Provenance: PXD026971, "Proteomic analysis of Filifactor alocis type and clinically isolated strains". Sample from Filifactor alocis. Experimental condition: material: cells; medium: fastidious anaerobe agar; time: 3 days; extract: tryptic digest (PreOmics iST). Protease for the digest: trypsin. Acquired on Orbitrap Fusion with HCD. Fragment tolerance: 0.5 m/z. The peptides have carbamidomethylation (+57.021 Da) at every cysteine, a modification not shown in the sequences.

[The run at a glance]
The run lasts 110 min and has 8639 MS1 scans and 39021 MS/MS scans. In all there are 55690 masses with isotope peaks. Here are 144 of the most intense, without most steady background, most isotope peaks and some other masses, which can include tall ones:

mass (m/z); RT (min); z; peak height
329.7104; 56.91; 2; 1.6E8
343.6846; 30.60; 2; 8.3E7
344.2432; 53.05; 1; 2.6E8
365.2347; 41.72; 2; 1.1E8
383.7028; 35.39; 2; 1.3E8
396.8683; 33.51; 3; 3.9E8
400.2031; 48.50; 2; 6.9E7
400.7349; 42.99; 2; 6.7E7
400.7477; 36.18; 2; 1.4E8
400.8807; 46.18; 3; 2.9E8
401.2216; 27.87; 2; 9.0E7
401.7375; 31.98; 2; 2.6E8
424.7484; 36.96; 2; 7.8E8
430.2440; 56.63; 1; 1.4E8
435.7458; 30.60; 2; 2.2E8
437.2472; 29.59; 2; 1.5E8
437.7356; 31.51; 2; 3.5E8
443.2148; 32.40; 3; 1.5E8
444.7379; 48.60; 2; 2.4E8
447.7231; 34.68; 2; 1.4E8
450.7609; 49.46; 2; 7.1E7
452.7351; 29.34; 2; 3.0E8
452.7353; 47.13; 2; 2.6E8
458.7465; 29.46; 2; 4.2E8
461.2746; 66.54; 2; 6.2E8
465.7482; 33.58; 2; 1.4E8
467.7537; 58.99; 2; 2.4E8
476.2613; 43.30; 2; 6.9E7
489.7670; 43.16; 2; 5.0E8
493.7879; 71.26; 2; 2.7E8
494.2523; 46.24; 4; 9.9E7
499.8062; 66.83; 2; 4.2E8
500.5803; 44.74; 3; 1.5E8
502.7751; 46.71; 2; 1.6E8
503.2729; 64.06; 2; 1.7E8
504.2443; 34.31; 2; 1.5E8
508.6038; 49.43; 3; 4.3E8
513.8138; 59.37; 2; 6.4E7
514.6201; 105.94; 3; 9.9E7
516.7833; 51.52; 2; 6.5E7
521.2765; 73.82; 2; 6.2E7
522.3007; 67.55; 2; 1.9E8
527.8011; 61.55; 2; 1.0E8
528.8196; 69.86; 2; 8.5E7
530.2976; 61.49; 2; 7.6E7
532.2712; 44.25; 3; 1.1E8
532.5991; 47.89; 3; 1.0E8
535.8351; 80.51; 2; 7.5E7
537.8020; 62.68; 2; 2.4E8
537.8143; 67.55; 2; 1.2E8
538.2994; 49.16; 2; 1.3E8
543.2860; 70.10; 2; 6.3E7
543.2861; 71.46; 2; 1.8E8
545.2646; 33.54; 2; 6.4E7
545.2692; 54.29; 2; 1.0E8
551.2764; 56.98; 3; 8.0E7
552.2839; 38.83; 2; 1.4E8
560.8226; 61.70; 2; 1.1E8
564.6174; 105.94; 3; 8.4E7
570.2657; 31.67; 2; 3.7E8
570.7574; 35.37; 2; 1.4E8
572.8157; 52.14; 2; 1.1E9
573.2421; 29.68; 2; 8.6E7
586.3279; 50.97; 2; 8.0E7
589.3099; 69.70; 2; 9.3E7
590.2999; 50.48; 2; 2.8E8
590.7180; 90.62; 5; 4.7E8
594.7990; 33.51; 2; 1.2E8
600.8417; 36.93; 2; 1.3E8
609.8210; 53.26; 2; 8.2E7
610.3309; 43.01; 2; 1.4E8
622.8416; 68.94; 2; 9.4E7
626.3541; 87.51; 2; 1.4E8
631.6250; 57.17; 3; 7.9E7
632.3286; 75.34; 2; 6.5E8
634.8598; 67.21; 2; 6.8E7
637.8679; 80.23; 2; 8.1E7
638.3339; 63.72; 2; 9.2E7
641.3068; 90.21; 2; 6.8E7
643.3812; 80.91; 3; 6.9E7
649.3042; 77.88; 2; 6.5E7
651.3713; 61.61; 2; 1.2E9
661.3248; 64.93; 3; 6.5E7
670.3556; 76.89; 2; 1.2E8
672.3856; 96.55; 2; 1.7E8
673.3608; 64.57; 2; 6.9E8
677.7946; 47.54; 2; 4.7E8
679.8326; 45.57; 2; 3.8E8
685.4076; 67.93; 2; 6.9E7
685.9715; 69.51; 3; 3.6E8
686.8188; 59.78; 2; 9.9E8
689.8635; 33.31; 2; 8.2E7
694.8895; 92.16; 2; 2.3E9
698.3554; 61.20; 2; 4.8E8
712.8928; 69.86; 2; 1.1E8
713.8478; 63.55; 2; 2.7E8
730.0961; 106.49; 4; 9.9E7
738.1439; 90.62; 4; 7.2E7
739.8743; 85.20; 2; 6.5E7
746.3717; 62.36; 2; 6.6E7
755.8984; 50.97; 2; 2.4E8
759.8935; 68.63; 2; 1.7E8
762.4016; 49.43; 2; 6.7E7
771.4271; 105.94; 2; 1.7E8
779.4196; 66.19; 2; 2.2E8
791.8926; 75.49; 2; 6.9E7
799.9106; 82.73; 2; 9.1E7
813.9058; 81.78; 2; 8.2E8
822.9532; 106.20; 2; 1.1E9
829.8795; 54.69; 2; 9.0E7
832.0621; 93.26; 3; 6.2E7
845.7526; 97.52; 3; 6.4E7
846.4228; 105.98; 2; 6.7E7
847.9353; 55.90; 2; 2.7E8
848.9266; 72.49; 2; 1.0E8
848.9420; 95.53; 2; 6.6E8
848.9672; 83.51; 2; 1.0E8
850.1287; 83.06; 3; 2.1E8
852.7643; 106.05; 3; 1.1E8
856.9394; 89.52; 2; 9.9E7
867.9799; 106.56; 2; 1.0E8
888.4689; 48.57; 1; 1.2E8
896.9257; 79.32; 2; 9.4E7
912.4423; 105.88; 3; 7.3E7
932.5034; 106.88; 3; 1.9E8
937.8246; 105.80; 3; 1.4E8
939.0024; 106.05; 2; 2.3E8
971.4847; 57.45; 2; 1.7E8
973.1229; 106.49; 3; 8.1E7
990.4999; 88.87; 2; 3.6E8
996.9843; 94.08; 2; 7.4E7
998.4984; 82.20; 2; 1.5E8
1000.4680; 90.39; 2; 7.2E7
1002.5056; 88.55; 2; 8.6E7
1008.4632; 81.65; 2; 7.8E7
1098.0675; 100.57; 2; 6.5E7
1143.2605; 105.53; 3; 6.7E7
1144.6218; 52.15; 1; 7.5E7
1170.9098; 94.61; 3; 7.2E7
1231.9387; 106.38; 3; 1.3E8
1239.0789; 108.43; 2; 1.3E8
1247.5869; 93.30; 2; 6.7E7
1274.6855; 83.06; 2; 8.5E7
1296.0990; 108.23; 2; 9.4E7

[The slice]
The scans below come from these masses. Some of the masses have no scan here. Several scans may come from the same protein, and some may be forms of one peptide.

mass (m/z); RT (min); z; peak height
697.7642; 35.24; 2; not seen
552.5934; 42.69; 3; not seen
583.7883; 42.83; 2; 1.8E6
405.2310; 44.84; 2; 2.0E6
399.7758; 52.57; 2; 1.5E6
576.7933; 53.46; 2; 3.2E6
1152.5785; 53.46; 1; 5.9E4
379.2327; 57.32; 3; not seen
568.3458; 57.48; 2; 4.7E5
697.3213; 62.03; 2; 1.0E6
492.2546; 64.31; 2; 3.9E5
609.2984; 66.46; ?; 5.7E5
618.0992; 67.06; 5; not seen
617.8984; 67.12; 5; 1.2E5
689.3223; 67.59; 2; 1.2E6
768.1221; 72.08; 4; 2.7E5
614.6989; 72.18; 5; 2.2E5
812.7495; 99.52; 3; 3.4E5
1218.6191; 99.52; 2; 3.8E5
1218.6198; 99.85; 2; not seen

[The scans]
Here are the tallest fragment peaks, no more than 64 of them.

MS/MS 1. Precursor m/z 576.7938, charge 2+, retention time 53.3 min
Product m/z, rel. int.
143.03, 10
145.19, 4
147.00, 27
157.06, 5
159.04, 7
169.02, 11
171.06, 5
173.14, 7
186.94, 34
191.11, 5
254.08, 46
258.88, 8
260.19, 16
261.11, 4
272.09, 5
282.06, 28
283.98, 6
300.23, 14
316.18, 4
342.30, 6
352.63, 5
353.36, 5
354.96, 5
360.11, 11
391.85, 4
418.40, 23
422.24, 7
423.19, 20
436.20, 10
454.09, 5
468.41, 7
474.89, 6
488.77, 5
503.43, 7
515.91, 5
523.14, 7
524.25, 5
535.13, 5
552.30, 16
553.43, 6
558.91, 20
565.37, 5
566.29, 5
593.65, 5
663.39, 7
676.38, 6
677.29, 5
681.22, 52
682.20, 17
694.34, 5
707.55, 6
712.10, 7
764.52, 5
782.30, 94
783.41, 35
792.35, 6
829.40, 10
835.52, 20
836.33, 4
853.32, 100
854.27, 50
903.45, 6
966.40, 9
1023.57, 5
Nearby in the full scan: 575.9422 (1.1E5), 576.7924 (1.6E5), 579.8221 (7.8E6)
Best match: EGIATEEYLK
P(correct): 0.99
From: Amidinotransferase (HMPREF0389_01353, D6GTB5)
Ion assignments: y1 (147.00), y2 (260.19), y3 (423.19), y4 (552.30), y5 (681.22), y6 (782.30), y7 (853.32), y8 (966.40), y9 (1023.57), b2 (186.94), b3 (300.23), y4-NH3 (535.13), b2-H2O (169.02), b3-H2O (282.06), b5-H2O (454.09), a2 (159.04), a3 (272.09), y4+i (553.43), y5+i (682.20), y6+i (783.41), y7+i (854.27)

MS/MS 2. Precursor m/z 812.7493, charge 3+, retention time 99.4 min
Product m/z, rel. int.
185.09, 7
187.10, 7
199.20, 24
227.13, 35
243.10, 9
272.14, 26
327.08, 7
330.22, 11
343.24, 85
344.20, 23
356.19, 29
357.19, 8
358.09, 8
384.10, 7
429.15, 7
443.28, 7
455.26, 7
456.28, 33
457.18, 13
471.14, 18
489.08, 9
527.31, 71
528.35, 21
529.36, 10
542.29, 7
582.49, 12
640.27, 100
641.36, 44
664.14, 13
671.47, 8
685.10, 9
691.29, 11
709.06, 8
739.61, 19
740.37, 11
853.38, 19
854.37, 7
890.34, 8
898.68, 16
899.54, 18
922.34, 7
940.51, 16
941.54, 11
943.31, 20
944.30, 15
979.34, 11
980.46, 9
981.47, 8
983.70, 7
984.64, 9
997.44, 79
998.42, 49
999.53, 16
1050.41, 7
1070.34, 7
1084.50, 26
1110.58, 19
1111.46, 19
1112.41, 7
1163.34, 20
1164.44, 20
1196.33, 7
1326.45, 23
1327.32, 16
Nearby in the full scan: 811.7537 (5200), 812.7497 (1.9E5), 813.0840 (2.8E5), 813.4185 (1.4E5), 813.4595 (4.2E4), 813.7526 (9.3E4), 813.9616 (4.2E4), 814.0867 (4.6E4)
Best match: LLEVDDEEYGYLGSNVLALAPR
P(correct): 0.99
From: Amidinotransferase (HMPREF0389_01353, D6GTB5)
Ion assignments: y2 (272.14), y3 (343.24), y4 (456.28), y5 (527.31), y6 (640.27), y7 (739.61), y8 (853.38), y9 (940.51), y10 (997.44), y11 (1110.58), b2 (227.13), b3 (356.19), b4 (455.26), b6 (685.10), b8 (943.31), b10 (1163.34), b11 (1326.45), b11²⁺ (664.14), b16²⁺ (898.68), y9-H2O (922.34), a2 (199.20), a5 (542.29), b3+i (357.19), y4+i (457.18), y5+i (528.35), y6+i (641.36), y8+i (854.37), y9+i (941.54), b8+i (944.30), y10+i (998.42), b11+i (1327.32)

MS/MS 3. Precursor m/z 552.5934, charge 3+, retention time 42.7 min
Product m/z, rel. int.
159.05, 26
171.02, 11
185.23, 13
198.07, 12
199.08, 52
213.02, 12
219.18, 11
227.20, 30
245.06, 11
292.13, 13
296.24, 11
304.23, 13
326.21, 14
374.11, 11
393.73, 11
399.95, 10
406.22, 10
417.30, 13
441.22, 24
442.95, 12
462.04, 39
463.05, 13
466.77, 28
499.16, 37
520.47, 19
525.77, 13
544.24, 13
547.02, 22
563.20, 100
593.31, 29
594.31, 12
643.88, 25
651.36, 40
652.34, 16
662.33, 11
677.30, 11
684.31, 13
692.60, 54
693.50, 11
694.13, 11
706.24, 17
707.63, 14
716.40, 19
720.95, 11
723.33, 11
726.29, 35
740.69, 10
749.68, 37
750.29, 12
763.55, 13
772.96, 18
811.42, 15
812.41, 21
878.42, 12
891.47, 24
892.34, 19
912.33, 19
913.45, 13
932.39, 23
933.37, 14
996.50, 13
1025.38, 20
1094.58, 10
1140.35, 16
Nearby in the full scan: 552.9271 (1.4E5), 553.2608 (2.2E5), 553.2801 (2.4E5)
Best match: GTGGPTCLTCPLHRE
P(correct): 0.99
From: Amidinotransferase (HMPREF0389_01353, D6GTB5)
Ion assignments: y2 (304.23), y3 (441.22), y5 (651.36), y5²⁺ (326.21), y6 (811.42), y6²⁺ (406.22), y7 (912.33), y9²⁺ (593.31), y10²⁺ (643.88), y11²⁺ (692.60), y11³⁺ (462.04), y12²⁺ (720.95), y13²⁺ (749.68), b2 (159.05), b13²⁺ (677.30), b3-H2O (198.07), b8-H2O (726.29), a4 (245.06), y5+i (652.34), y7+i (913.45)

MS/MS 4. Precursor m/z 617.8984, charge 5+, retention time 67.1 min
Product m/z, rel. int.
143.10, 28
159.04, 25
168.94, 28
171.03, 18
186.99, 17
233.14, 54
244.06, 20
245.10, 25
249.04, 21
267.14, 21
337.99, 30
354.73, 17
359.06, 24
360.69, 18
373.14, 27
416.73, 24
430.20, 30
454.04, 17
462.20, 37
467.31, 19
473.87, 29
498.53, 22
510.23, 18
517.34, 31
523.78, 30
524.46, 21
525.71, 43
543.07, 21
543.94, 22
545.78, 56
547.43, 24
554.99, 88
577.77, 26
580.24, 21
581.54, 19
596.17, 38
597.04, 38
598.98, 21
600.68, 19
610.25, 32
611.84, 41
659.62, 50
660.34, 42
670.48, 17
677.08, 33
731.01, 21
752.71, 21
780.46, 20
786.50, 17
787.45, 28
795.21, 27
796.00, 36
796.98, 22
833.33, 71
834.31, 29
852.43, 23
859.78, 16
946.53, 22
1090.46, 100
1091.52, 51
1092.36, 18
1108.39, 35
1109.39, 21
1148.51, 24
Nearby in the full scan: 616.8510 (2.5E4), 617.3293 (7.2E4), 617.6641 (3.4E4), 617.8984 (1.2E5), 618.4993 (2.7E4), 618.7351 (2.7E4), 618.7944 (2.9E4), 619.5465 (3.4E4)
Best match: EHVETVHYLPM(ox)NDSVGLDSIYAHDSLK
P(correct): 0.99
From: Amidinotransferase (HMPREF0389_01353, D6GTB5)
Ion assignments: y4 (462.20), y6 (670.48), y7 (833.33), y8 (946.53), y8²⁺ (473.87), y9²⁺ (517.34), y10 (1148.51), y14²⁺ (752.71), b2 (267.14), b5 (596.17), b7²⁺ (416.73), b9 (1108.39), b9²⁺ (554.99), b11²⁺ (677.08), b2-H2O (249.04), b9-H2O (1090.46), a3 (337.99), y7+i (834.31), b9-H2O+i (1091.52), b9+i (1109.39)

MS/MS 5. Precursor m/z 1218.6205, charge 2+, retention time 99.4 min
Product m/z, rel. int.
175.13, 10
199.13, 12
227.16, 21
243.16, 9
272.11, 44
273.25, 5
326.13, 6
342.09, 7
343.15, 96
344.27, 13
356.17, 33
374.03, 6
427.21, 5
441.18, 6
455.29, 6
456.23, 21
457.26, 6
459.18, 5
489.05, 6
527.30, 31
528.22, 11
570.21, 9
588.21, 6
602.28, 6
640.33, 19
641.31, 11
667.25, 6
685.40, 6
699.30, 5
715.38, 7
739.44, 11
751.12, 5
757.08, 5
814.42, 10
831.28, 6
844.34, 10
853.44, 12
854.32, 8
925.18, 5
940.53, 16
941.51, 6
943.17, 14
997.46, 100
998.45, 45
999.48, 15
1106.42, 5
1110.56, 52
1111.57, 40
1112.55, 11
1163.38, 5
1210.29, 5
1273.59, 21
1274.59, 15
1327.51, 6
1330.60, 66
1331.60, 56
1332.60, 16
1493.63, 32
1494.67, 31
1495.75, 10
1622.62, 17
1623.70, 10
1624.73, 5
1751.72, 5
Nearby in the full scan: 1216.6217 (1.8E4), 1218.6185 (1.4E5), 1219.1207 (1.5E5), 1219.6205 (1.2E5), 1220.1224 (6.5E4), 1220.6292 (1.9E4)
Same neutral mass as scan 2, at another charge and at about the same time. The peaks in common include that scan's y4, y5, y6, y7, y8, y9, y10 and y11.
Best match: LLEVDDEEYGYLGSNVLALAPR
P(correct): 0.99
From: Amidinotransferase (HMPREF0389_01353, D6GTB5)
Ion assignments: y1 (175.13), y2 (272.11), y3 (343.15), y4 (456.23), y5 (527.30), y6 (640.33), y7 (739.44), y8 (853.44), y9 (940.53), y10 (997.46), y11 (1110.56), y12 (1273.59), y13 (1330.60), y14 (1493.63), y15 (1622.62), y16 (1751.72), b2 (227.16), b3 (356.17), b4 (455.29), b5 (570.21), b6 (685.40), b7 (814.42), b8 (943.17), b9 (1106.42), b10 (1163.38), y3-NH3 (326.13), b6-H2O (667.25), a2 (199.13), a4 (427.21), y4+i (457.26), y5+i (528.22), y8+i (854.32), y9+i (941.51), y10+i (998.45), y11+i (1111.57), y12+i (1274.59), y13+i (1331.60), y14+i (1494.67), y15+i (1623.70)

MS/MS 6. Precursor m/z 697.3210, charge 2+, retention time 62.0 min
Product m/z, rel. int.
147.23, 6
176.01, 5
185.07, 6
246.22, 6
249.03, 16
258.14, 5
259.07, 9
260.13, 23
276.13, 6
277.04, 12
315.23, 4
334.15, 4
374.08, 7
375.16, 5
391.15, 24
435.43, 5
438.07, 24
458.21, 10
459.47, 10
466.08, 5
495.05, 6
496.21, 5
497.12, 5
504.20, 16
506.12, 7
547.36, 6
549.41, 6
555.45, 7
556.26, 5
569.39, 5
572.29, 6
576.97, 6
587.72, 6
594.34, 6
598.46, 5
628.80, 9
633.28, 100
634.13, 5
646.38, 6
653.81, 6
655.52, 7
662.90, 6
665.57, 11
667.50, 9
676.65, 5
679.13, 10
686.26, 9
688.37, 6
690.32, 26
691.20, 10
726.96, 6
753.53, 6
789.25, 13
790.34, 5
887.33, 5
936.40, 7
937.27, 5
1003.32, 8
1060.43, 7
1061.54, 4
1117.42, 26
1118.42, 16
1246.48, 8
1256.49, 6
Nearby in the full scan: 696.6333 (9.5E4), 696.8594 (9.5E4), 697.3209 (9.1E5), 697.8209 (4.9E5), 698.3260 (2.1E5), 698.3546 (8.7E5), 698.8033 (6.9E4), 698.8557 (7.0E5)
Best match: M(ox)EGGDVVWIDEK
P(correct): 0.99
From: Amidinotransferase (HMPREF0389_01353, D6GTB5)
Ion assignments: y2 (276.13), y4 (504.20), y5 (690.32), y6 (789.25), y9 (1060.43), y10 (1117.42), y11 (1246.48), b2 (277.04), b3 (334.15), b5 (506.12), b10 (1118.42), y2-H2O (258.14), y3-NH3 (374.08), b7-H2O (686.26), a2 (249.03), y2-NH3 or b2-H2O (259.07), y3 or b4 (391.15), b9 or y8 (1003.32), precursor-H2O²⁺ (688.37), y5+i (691.20), y6+i (790.34), y9+i (1061.54)

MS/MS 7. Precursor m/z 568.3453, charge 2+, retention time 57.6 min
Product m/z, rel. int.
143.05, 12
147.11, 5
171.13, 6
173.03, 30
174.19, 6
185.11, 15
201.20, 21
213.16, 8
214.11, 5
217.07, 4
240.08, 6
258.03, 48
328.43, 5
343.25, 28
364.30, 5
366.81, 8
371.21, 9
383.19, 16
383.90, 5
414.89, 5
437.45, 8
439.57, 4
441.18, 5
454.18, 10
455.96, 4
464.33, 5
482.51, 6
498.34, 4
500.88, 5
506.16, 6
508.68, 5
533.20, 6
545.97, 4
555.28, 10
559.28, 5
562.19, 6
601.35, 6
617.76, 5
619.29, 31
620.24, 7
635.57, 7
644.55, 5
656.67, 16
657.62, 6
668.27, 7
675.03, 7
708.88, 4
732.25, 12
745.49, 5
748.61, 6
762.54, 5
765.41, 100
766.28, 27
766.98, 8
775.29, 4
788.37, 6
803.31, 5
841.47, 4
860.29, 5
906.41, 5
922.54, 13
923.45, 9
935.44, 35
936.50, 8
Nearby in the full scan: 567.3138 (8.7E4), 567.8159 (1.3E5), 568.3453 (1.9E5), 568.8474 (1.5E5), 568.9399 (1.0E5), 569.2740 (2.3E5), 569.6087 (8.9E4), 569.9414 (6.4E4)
Best match: SIGIPTLGHIK
P(correct): 0.98
From: Amidinotransferase (HMPREF0389_01353, D6GTB5)
Ion assignments: y1 (147.11), y4 (454.18), y6 (668.27), y7 (765.41), y7²⁺ (383.19), y9 (935.44), b2 (201.20), b3 (258.03), b4 (371.21), b3-H2O (240.08), a2 (173.03), a4 (343.25), precursor-H2O²⁺ (559.28), y7+i (766.28), y9+i (936.50)

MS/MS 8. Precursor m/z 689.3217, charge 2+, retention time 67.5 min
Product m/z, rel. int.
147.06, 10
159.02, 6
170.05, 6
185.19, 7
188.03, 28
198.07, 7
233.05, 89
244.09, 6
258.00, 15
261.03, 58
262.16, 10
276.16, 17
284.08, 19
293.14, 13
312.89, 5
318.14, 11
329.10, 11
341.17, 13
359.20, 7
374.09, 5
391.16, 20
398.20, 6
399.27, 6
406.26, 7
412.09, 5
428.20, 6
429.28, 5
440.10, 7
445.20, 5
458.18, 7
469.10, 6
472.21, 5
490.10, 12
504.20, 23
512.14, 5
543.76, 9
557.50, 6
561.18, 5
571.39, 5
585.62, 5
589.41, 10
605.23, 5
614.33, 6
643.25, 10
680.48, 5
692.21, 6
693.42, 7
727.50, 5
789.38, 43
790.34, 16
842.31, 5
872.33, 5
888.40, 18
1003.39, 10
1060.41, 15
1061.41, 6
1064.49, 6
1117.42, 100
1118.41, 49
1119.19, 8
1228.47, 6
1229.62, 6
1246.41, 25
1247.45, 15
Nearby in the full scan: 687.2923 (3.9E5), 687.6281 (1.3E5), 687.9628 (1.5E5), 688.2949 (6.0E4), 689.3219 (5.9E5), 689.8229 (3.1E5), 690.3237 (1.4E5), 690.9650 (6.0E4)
Against scan 6, this peptide measures about 16.00 Da lighter. Shared peaks include scan 6's y2, y4, y6, y9, y10 and y11. Moved by the same mass: scan 6's b2 to 261.03, b3 to 318.14, b5 to 490.10.
Best match: MEGGDVVWIDEK
P(correct): 0.99
From: Amidinotransferase (HMPREF0389_01353, D6GTB5)
Ion assignments: y1 (147.06), y2 (276.16), y3 (391.16), y4 (504.20), y6 (789.38), y7 (888.40), y8 (1003.39), y9 (1060.41), y10 (1117.42), y11 (1246.41), b2 (261.03), b3 (318.14), b5 (490.10), y2-H2O (258.00), y3-NH3 (374.09), y11-H2O (1228.47), b5-H2O (472.21), a2 (233.05), a6 (561.18), W immonium (159.02), y6+i (790.34), y9+i (1061.41), y10+i (1118.41), y11-H2O+i (1229.62), y11+i (1247.45)

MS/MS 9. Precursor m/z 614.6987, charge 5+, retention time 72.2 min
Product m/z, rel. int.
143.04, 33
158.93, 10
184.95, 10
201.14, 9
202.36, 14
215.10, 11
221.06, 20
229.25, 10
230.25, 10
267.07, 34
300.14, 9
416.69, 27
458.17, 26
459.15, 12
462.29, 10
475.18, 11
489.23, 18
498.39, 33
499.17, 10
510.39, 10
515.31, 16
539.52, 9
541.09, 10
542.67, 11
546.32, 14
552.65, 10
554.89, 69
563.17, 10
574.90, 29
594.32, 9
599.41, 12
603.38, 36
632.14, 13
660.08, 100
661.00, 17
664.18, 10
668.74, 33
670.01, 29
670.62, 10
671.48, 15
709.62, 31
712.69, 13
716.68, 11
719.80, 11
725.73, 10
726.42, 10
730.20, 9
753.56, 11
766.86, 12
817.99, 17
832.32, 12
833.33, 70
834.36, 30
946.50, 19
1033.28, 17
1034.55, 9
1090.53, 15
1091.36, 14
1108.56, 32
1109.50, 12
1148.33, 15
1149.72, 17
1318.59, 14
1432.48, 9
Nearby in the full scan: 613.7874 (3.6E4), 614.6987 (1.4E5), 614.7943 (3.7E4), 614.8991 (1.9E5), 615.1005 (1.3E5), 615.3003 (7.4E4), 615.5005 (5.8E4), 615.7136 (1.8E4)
Relative to scan 4, the neutral mass is about 16.00 Da lighter. The peaks in common include that scan's b2, b7²⁺, b9, b9²⁺, y4, y7, y8 and y10. Moved by the same mass, divided by the ion's charge: that scan's b11²⁺ to 668.74.
Best match: EHVETVHYLPMNDSVGLDSIYAHDSLK
P(correct): 0.99
From: Amidinotransferase (HMPREF0389_01353, D6GTB5)
Ion assignments: y4 (462.29), y5 (599.41), y5²⁺ (300.14), y7 (833.33), y8 (946.50), y9 (1033.28), y10 (1148.33), y10²⁺ (574.90), y12 (1318.59), y12²⁺ (660.08), y13²⁺ (709.62), b2 (267.07), b7 (832.32), b7²⁺ (416.69), b8²⁺ (498.39), b9 (1108.56), b9²⁺ (554.89), b10²⁺ (603.38), b11²⁺ (668.74), b12²⁺ (725.73), b9-H2O (1090.53), b14-H2O²⁺ (817.99), y7+i (834.36), b9+i (1109.50)

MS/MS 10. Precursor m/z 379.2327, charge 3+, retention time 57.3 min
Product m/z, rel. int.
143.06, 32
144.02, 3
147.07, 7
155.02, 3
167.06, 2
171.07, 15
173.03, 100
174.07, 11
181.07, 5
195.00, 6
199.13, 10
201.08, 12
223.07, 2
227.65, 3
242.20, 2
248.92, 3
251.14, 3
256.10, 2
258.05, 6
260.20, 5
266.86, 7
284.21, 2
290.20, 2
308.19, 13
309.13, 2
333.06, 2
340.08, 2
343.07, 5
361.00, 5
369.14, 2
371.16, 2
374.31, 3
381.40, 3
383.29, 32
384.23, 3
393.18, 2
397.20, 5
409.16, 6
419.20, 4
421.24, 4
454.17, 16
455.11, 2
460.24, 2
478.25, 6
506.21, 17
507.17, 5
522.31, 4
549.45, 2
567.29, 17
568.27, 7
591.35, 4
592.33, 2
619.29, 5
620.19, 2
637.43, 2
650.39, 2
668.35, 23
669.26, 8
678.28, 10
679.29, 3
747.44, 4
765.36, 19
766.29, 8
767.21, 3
The same neutral mass as scan 7, in a different charge state and at about the same time. Recurring here: scan 7's b2, b3, y1, y4, y6, y7 and y7²⁺.
Best match: SIGIPTLGHIK
P(correct): 0.99
From: Amidinotransferase (HMPREF0389_01353, D6GTB5)
Ion assignments: y1 (147.07), y2 (260.20), y3 (397.20), y3²⁺ (199.13), y4 (454.17), y5 (567.29), y6 (668.35), y7 (765.36), y7²⁺ (383.29), b2 (201.08), b3 (258.05), y7-H2O (747.44), a2 (173.03), y4+i (455.11), y5+i (568.27), y6+i (669.26), y7+i (766.29)

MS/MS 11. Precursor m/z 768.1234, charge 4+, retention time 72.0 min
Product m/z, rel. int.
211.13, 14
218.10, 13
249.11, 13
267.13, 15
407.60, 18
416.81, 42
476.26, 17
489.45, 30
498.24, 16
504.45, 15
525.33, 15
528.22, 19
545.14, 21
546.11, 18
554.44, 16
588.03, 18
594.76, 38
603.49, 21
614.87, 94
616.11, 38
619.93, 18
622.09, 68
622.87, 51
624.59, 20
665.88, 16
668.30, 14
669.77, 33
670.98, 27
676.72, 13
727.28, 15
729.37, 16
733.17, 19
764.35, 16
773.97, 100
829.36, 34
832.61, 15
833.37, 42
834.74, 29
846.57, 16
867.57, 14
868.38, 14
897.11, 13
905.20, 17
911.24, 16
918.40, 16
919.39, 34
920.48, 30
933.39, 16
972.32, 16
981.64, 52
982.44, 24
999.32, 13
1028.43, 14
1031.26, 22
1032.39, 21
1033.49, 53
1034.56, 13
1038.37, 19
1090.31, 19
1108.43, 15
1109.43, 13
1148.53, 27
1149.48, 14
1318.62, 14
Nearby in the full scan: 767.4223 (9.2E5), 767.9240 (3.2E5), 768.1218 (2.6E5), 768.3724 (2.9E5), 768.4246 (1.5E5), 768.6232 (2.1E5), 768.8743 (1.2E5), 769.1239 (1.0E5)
Same neutral mass as scan 9, at another charge and at about the same time. Shared peaks include that scan's b7²⁺, b8²⁺, b9, b10²⁺, y7, y9, y10 and y12.
Best match: EHVETVHYLPMNDSVGLDSIYAHDSLK
P(correct): 0.90
From: Amidinotransferase (HMPREF0389_01353, D6GTB5)
Ion assignments: y7 (833.37), y9 (1033.49), y10 (1148.53), y12 (1318.62), y17²⁺ (933.39), y18²⁺ (981.64), y19²⁺ (1038.37), b2 (267.13), b7²⁺ (416.81), b8²⁺ (498.24), b9 (1108.43), b10²⁺ (603.49), b16²⁺ (905.20), b2-H2O (249.11), y16²⁺ or b15-H2O²⁺ (867.57), y9+i (1034.56), b9+i (1109.43), y10+i (1149.48)

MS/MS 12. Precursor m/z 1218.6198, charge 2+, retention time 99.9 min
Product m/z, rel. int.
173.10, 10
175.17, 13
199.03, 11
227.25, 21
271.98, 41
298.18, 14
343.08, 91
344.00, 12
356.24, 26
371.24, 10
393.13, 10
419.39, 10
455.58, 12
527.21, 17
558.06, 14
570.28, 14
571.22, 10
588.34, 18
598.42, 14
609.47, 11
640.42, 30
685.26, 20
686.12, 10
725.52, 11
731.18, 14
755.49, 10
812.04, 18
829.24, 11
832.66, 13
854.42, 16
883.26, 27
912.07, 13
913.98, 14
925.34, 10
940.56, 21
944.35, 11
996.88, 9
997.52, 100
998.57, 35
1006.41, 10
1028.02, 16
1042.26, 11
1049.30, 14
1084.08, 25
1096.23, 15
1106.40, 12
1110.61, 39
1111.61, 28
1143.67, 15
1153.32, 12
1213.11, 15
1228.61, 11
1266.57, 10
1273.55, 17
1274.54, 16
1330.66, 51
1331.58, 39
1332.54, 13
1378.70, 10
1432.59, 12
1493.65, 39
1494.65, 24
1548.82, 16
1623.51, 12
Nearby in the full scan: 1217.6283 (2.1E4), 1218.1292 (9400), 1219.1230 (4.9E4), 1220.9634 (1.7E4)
The same neutral mass as scan 2, in a different charge state and at about the same time. Shared peaks include scan 2's b6, y2, y3, y5, y6, y9, y10 and y11.
Best match: LLEVDDEEYGYLGSNVLALAPR
P(correct): 0.99
From: Amidinotransferase (HMPREF0389_01353, D6GTB5)
Ion assignments: y1 (175.17), y2 (271.98), y3 (343.08), y5 (527.21), y6 (640.42), y9 (940.56), y10 (997.52), y11 (1110.61), y12 (1273.55), y13 (1330.66), y14 (1493.65), y15²⁺ (812.04), b2 (227.25), b3 (356.24), b5 (570.28), b6 (685.26), b9 (1106.40), b8-H2O (925.34), a2 (199.03), b6+i (686.12), y10+i (998.57), y11+i (1111.61), y12+i (1274.54), y13+i (1331.58), y14+i (1494.65)

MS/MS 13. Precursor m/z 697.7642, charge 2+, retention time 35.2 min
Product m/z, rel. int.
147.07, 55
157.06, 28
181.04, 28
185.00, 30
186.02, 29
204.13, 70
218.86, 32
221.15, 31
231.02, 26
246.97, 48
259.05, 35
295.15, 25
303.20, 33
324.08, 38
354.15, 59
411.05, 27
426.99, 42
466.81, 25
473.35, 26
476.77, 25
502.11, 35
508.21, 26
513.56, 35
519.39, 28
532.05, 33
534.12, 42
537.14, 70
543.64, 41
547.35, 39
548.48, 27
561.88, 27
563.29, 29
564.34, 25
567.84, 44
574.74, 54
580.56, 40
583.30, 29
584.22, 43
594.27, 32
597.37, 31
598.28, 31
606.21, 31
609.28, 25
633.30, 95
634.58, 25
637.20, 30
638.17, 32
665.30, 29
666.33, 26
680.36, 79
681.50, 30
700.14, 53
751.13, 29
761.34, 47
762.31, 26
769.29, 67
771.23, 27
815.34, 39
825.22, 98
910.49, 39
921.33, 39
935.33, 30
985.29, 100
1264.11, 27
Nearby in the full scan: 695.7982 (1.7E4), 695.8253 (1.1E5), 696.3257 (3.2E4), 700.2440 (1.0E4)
Best match: MDYCCQSM(ox)VGK
P(correct): 0.99
From: Amidinotransferase (HMPREF0389_01353, D6GTB5)
Ion assignments: y1 (147.07), y2 (204.13), y3 (303.20), y5 (537.14), y6 (665.30), y7 (825.22), y8 (985.29), y9²⁺ (574.74), b2 (246.97), a2 (218.86)

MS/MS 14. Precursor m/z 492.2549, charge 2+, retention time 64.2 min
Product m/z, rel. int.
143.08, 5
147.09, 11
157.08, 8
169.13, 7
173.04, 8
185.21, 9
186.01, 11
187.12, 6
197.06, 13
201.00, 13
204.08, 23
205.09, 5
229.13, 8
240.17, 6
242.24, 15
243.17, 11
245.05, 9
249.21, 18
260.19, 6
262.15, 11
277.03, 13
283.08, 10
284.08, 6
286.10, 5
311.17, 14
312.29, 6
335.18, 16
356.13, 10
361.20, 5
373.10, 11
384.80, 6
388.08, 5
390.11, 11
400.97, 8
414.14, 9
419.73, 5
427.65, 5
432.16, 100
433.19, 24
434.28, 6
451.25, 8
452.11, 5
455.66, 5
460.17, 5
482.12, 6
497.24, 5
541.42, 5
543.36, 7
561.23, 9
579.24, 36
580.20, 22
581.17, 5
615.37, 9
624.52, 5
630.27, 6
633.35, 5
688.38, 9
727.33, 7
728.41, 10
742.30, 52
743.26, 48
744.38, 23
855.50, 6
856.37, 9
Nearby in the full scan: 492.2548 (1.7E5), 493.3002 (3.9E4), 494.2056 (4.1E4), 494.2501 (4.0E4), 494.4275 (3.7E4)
Best match: GAIYFPMGK
P(correct): 0.99
From: Amidinotransferase (HMPREF0389_01353, D6GTB5)
Ion assignments: y1 (147.09), y2 (204.08), y3 (335.18), y4 (432.16), y5 (579.24), y6 (742.30), y7 (855.50), b3 (242.24), y2-H2O (186.01), y4-H2O (414.14), y5-H2O (561.23), y4+i (433.19)

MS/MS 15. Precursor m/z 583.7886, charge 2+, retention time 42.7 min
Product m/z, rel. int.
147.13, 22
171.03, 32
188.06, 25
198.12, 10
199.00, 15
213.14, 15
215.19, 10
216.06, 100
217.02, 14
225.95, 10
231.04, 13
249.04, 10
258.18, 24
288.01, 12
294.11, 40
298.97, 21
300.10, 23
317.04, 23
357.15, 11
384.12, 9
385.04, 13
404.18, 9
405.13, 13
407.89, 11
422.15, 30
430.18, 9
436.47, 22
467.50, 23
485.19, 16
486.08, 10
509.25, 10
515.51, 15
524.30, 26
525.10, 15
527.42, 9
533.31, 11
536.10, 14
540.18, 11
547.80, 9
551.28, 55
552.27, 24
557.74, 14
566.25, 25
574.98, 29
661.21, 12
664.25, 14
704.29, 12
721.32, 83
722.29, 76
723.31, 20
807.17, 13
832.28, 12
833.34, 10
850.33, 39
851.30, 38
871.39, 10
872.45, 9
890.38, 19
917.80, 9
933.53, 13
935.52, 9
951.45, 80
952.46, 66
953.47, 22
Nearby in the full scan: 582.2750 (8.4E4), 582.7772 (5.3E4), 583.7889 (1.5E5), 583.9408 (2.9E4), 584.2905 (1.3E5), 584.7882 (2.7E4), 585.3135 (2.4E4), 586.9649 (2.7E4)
Best match: TNTEGIEQFK
P(correct): 0.99
From: Amidinotransferase (HMPREF0389_01353, D6GTB5)
Ion assignments: y1 (147.13), y2 (294.11), y3 (422.15), y4 (551.28), y5 (664.25), y6 (721.32), y7 (850.33), y8 (951.45), b2 (216.06), b3 (317.04), y3-H2O (404.18), y3-NH3 (405.13), y6-NH3 (704.29), b2-H2O (198.12), b2-NH3 (199.00), b3-NH3 (300.10), b5-H2O (485.19), a2 (188.06), precursor-H2O²⁺ (574.98), y4+i (552.27)

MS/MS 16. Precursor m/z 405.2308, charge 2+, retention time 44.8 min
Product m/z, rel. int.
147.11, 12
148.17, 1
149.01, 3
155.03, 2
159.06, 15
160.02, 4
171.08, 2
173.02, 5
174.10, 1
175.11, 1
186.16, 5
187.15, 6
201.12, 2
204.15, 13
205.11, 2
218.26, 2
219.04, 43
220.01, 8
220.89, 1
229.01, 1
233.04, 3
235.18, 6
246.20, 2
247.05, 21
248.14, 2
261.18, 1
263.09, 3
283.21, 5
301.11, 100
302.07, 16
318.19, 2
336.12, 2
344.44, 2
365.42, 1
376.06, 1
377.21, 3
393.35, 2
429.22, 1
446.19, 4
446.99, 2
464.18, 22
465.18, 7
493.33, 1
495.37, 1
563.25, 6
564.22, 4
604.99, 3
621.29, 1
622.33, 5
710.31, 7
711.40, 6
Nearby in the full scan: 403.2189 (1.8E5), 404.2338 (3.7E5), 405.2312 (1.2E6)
Best match: VFVYPGK
P(correct): 0.99
From: Amidinotransferase (HMPREF0389_01353, D6GTB5)
Ion assignments: y1 (147.11), y2 (204.15), y3 (301.11), y4 (464.18), y5 (563.25), y6 (710.31), b2 (247.05), y3-H2O (283.21), y4-H2O (446.19), a2 (219.04), y4+i (465.18)

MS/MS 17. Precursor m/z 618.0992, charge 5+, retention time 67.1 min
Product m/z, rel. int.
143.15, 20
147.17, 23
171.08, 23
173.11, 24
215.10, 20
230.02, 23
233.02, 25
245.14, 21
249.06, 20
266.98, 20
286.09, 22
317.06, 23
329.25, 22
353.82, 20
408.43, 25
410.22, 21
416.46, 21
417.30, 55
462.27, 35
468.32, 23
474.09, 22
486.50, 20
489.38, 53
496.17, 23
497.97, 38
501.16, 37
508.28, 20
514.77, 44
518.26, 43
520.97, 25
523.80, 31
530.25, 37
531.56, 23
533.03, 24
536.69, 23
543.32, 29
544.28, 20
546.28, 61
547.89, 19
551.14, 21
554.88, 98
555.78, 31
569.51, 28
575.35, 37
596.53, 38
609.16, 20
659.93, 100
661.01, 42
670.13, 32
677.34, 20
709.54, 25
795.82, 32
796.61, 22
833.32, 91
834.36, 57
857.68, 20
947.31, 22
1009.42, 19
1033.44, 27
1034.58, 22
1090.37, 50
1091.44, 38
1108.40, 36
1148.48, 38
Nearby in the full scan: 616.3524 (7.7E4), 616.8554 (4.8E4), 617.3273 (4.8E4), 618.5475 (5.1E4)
Best match: EHVETVHYLPM(ox)NDSVGLDSIYAHDSLK picked at isotope +1
P(correct): 0.98
From: Amidinotransferase (HMPREF0389_01353, D6GTB5)
Ion assignments: y1 (147.17), y4 (462.27), y6 (670.13), y7 (833.32), y9 (1033.44), y10 (1148.48), y13²⁺ (709.54), b2 (266.98), b9 (1108.40), b9²⁺ (554.88), b16³⁺ (609.16), b2-H2O (249.06), y12²⁺ or y18³⁺ (659.93), y7+i (834.36), y9+i (1034.58)

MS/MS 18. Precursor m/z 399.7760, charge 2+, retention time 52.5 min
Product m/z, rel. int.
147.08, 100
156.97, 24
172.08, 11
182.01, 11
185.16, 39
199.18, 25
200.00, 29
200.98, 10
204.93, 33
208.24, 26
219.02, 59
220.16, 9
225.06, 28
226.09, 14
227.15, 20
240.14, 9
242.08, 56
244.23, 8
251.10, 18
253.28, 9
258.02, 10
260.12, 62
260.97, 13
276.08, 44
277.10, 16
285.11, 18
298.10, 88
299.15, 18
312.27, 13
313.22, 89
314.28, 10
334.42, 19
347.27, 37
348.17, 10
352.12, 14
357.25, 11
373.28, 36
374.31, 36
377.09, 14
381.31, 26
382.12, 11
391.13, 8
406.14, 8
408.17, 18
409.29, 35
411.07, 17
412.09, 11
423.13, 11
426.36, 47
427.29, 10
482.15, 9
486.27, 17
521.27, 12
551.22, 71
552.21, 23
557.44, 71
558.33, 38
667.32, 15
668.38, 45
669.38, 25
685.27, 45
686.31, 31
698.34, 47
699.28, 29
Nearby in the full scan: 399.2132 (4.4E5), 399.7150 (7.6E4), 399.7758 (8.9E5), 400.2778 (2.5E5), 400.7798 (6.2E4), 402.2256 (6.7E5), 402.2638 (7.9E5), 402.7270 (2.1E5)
Best match: IQAILIK
P(correct): 0.99
From: Amidinotransferase (HMPREF0389_01353, D6GTB5)
Ion assignments: y1 (147.08), y2 (260.12), y3 (373.28), y4 (486.27), y5 (557.44), y6 (685.27), b2 (242.08), b3 (313.22), b4 (426.36), b2-NH3 (225.06), b4-H2O (408.17), b5-H2O (521.27), a3 (285.11), b4+i (427.29)

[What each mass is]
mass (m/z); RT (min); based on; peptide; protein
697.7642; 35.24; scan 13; MDYCCQSM(ox)VGK; Amidinotransferase (D6GTB5)
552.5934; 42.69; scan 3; GTGGPTCLTCPLHRE; Amidinotransferase (D6GTB5)
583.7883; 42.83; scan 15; TNTEGIEQFK; Amidinotransferase (D6GTB5)
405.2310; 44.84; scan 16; VFVYPGK; Amidinotransferase (D6GTB5)
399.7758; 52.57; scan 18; IQAILIK; Amidinotransferase (D6GTB5)
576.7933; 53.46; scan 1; EGIATEEYLK; Amidinotransferase (D6GTB5)
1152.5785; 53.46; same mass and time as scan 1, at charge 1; EGIATEEYLK; Amidinotransferase (D6GTB5)
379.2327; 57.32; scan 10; SIGIPTLGHIK; Amidinotransferase (D6GTB5)
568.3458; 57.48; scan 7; SIGIPTLGHIK; Amidinotransferase (D6GTB5)
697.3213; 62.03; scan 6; M(ox)EGGDVVWIDEK; Amidinotransferase (D6GTB5)
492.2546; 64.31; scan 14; GAIYFPMGK; Amidinotransferase (D6GTB5)
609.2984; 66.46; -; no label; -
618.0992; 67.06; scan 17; EHVETVHYLPM(ox)NDSVGLDSIYAHDSLK picked at isotope +1; Amidinotransferase (D6GTB5)
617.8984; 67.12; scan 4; EHVETVHYLPM(ox)NDSVGLDSIYAHDSLK; Amidinotransferase (D6GTB5)
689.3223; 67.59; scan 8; MEGGDVVWIDEK; Amidinotransferase (D6GTB5)
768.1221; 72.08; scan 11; EHVETVHYLPMNDSVGLDSIYAHDSLK; Amidinotransferase (D6GTB5)
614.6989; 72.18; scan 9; EHVETVHYLPMNDSVGLDSIYAHDSLK; Amidinotransferase (D6GTB5)
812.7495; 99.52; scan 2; LLEVDDEEYGYLGSNVLALAPR; Amidinotransferase (D6GTB5)
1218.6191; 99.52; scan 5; LLEVDDEEYGYLGSNVLALAPR; Amidinotransferase (D6GTB5)
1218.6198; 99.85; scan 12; LLEVDDEEYGYLGSNVLALAPR; Amidinotransferase (D6GTB5)

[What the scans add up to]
- Scans 1, 2, 3, 4, 5, 6, 7, 8, 9, 10, 11, 12, 13, 14, 15, 16, 17 and 18: 11 peptides of Amidinotransferase (HMPREF0389_01353, D6GTB5). These scans cover residues 1-18, 61-87, 92-100, 106-126, 131-142, 152-161, 222-243, 265-271 and 277-291 of its 291 residues.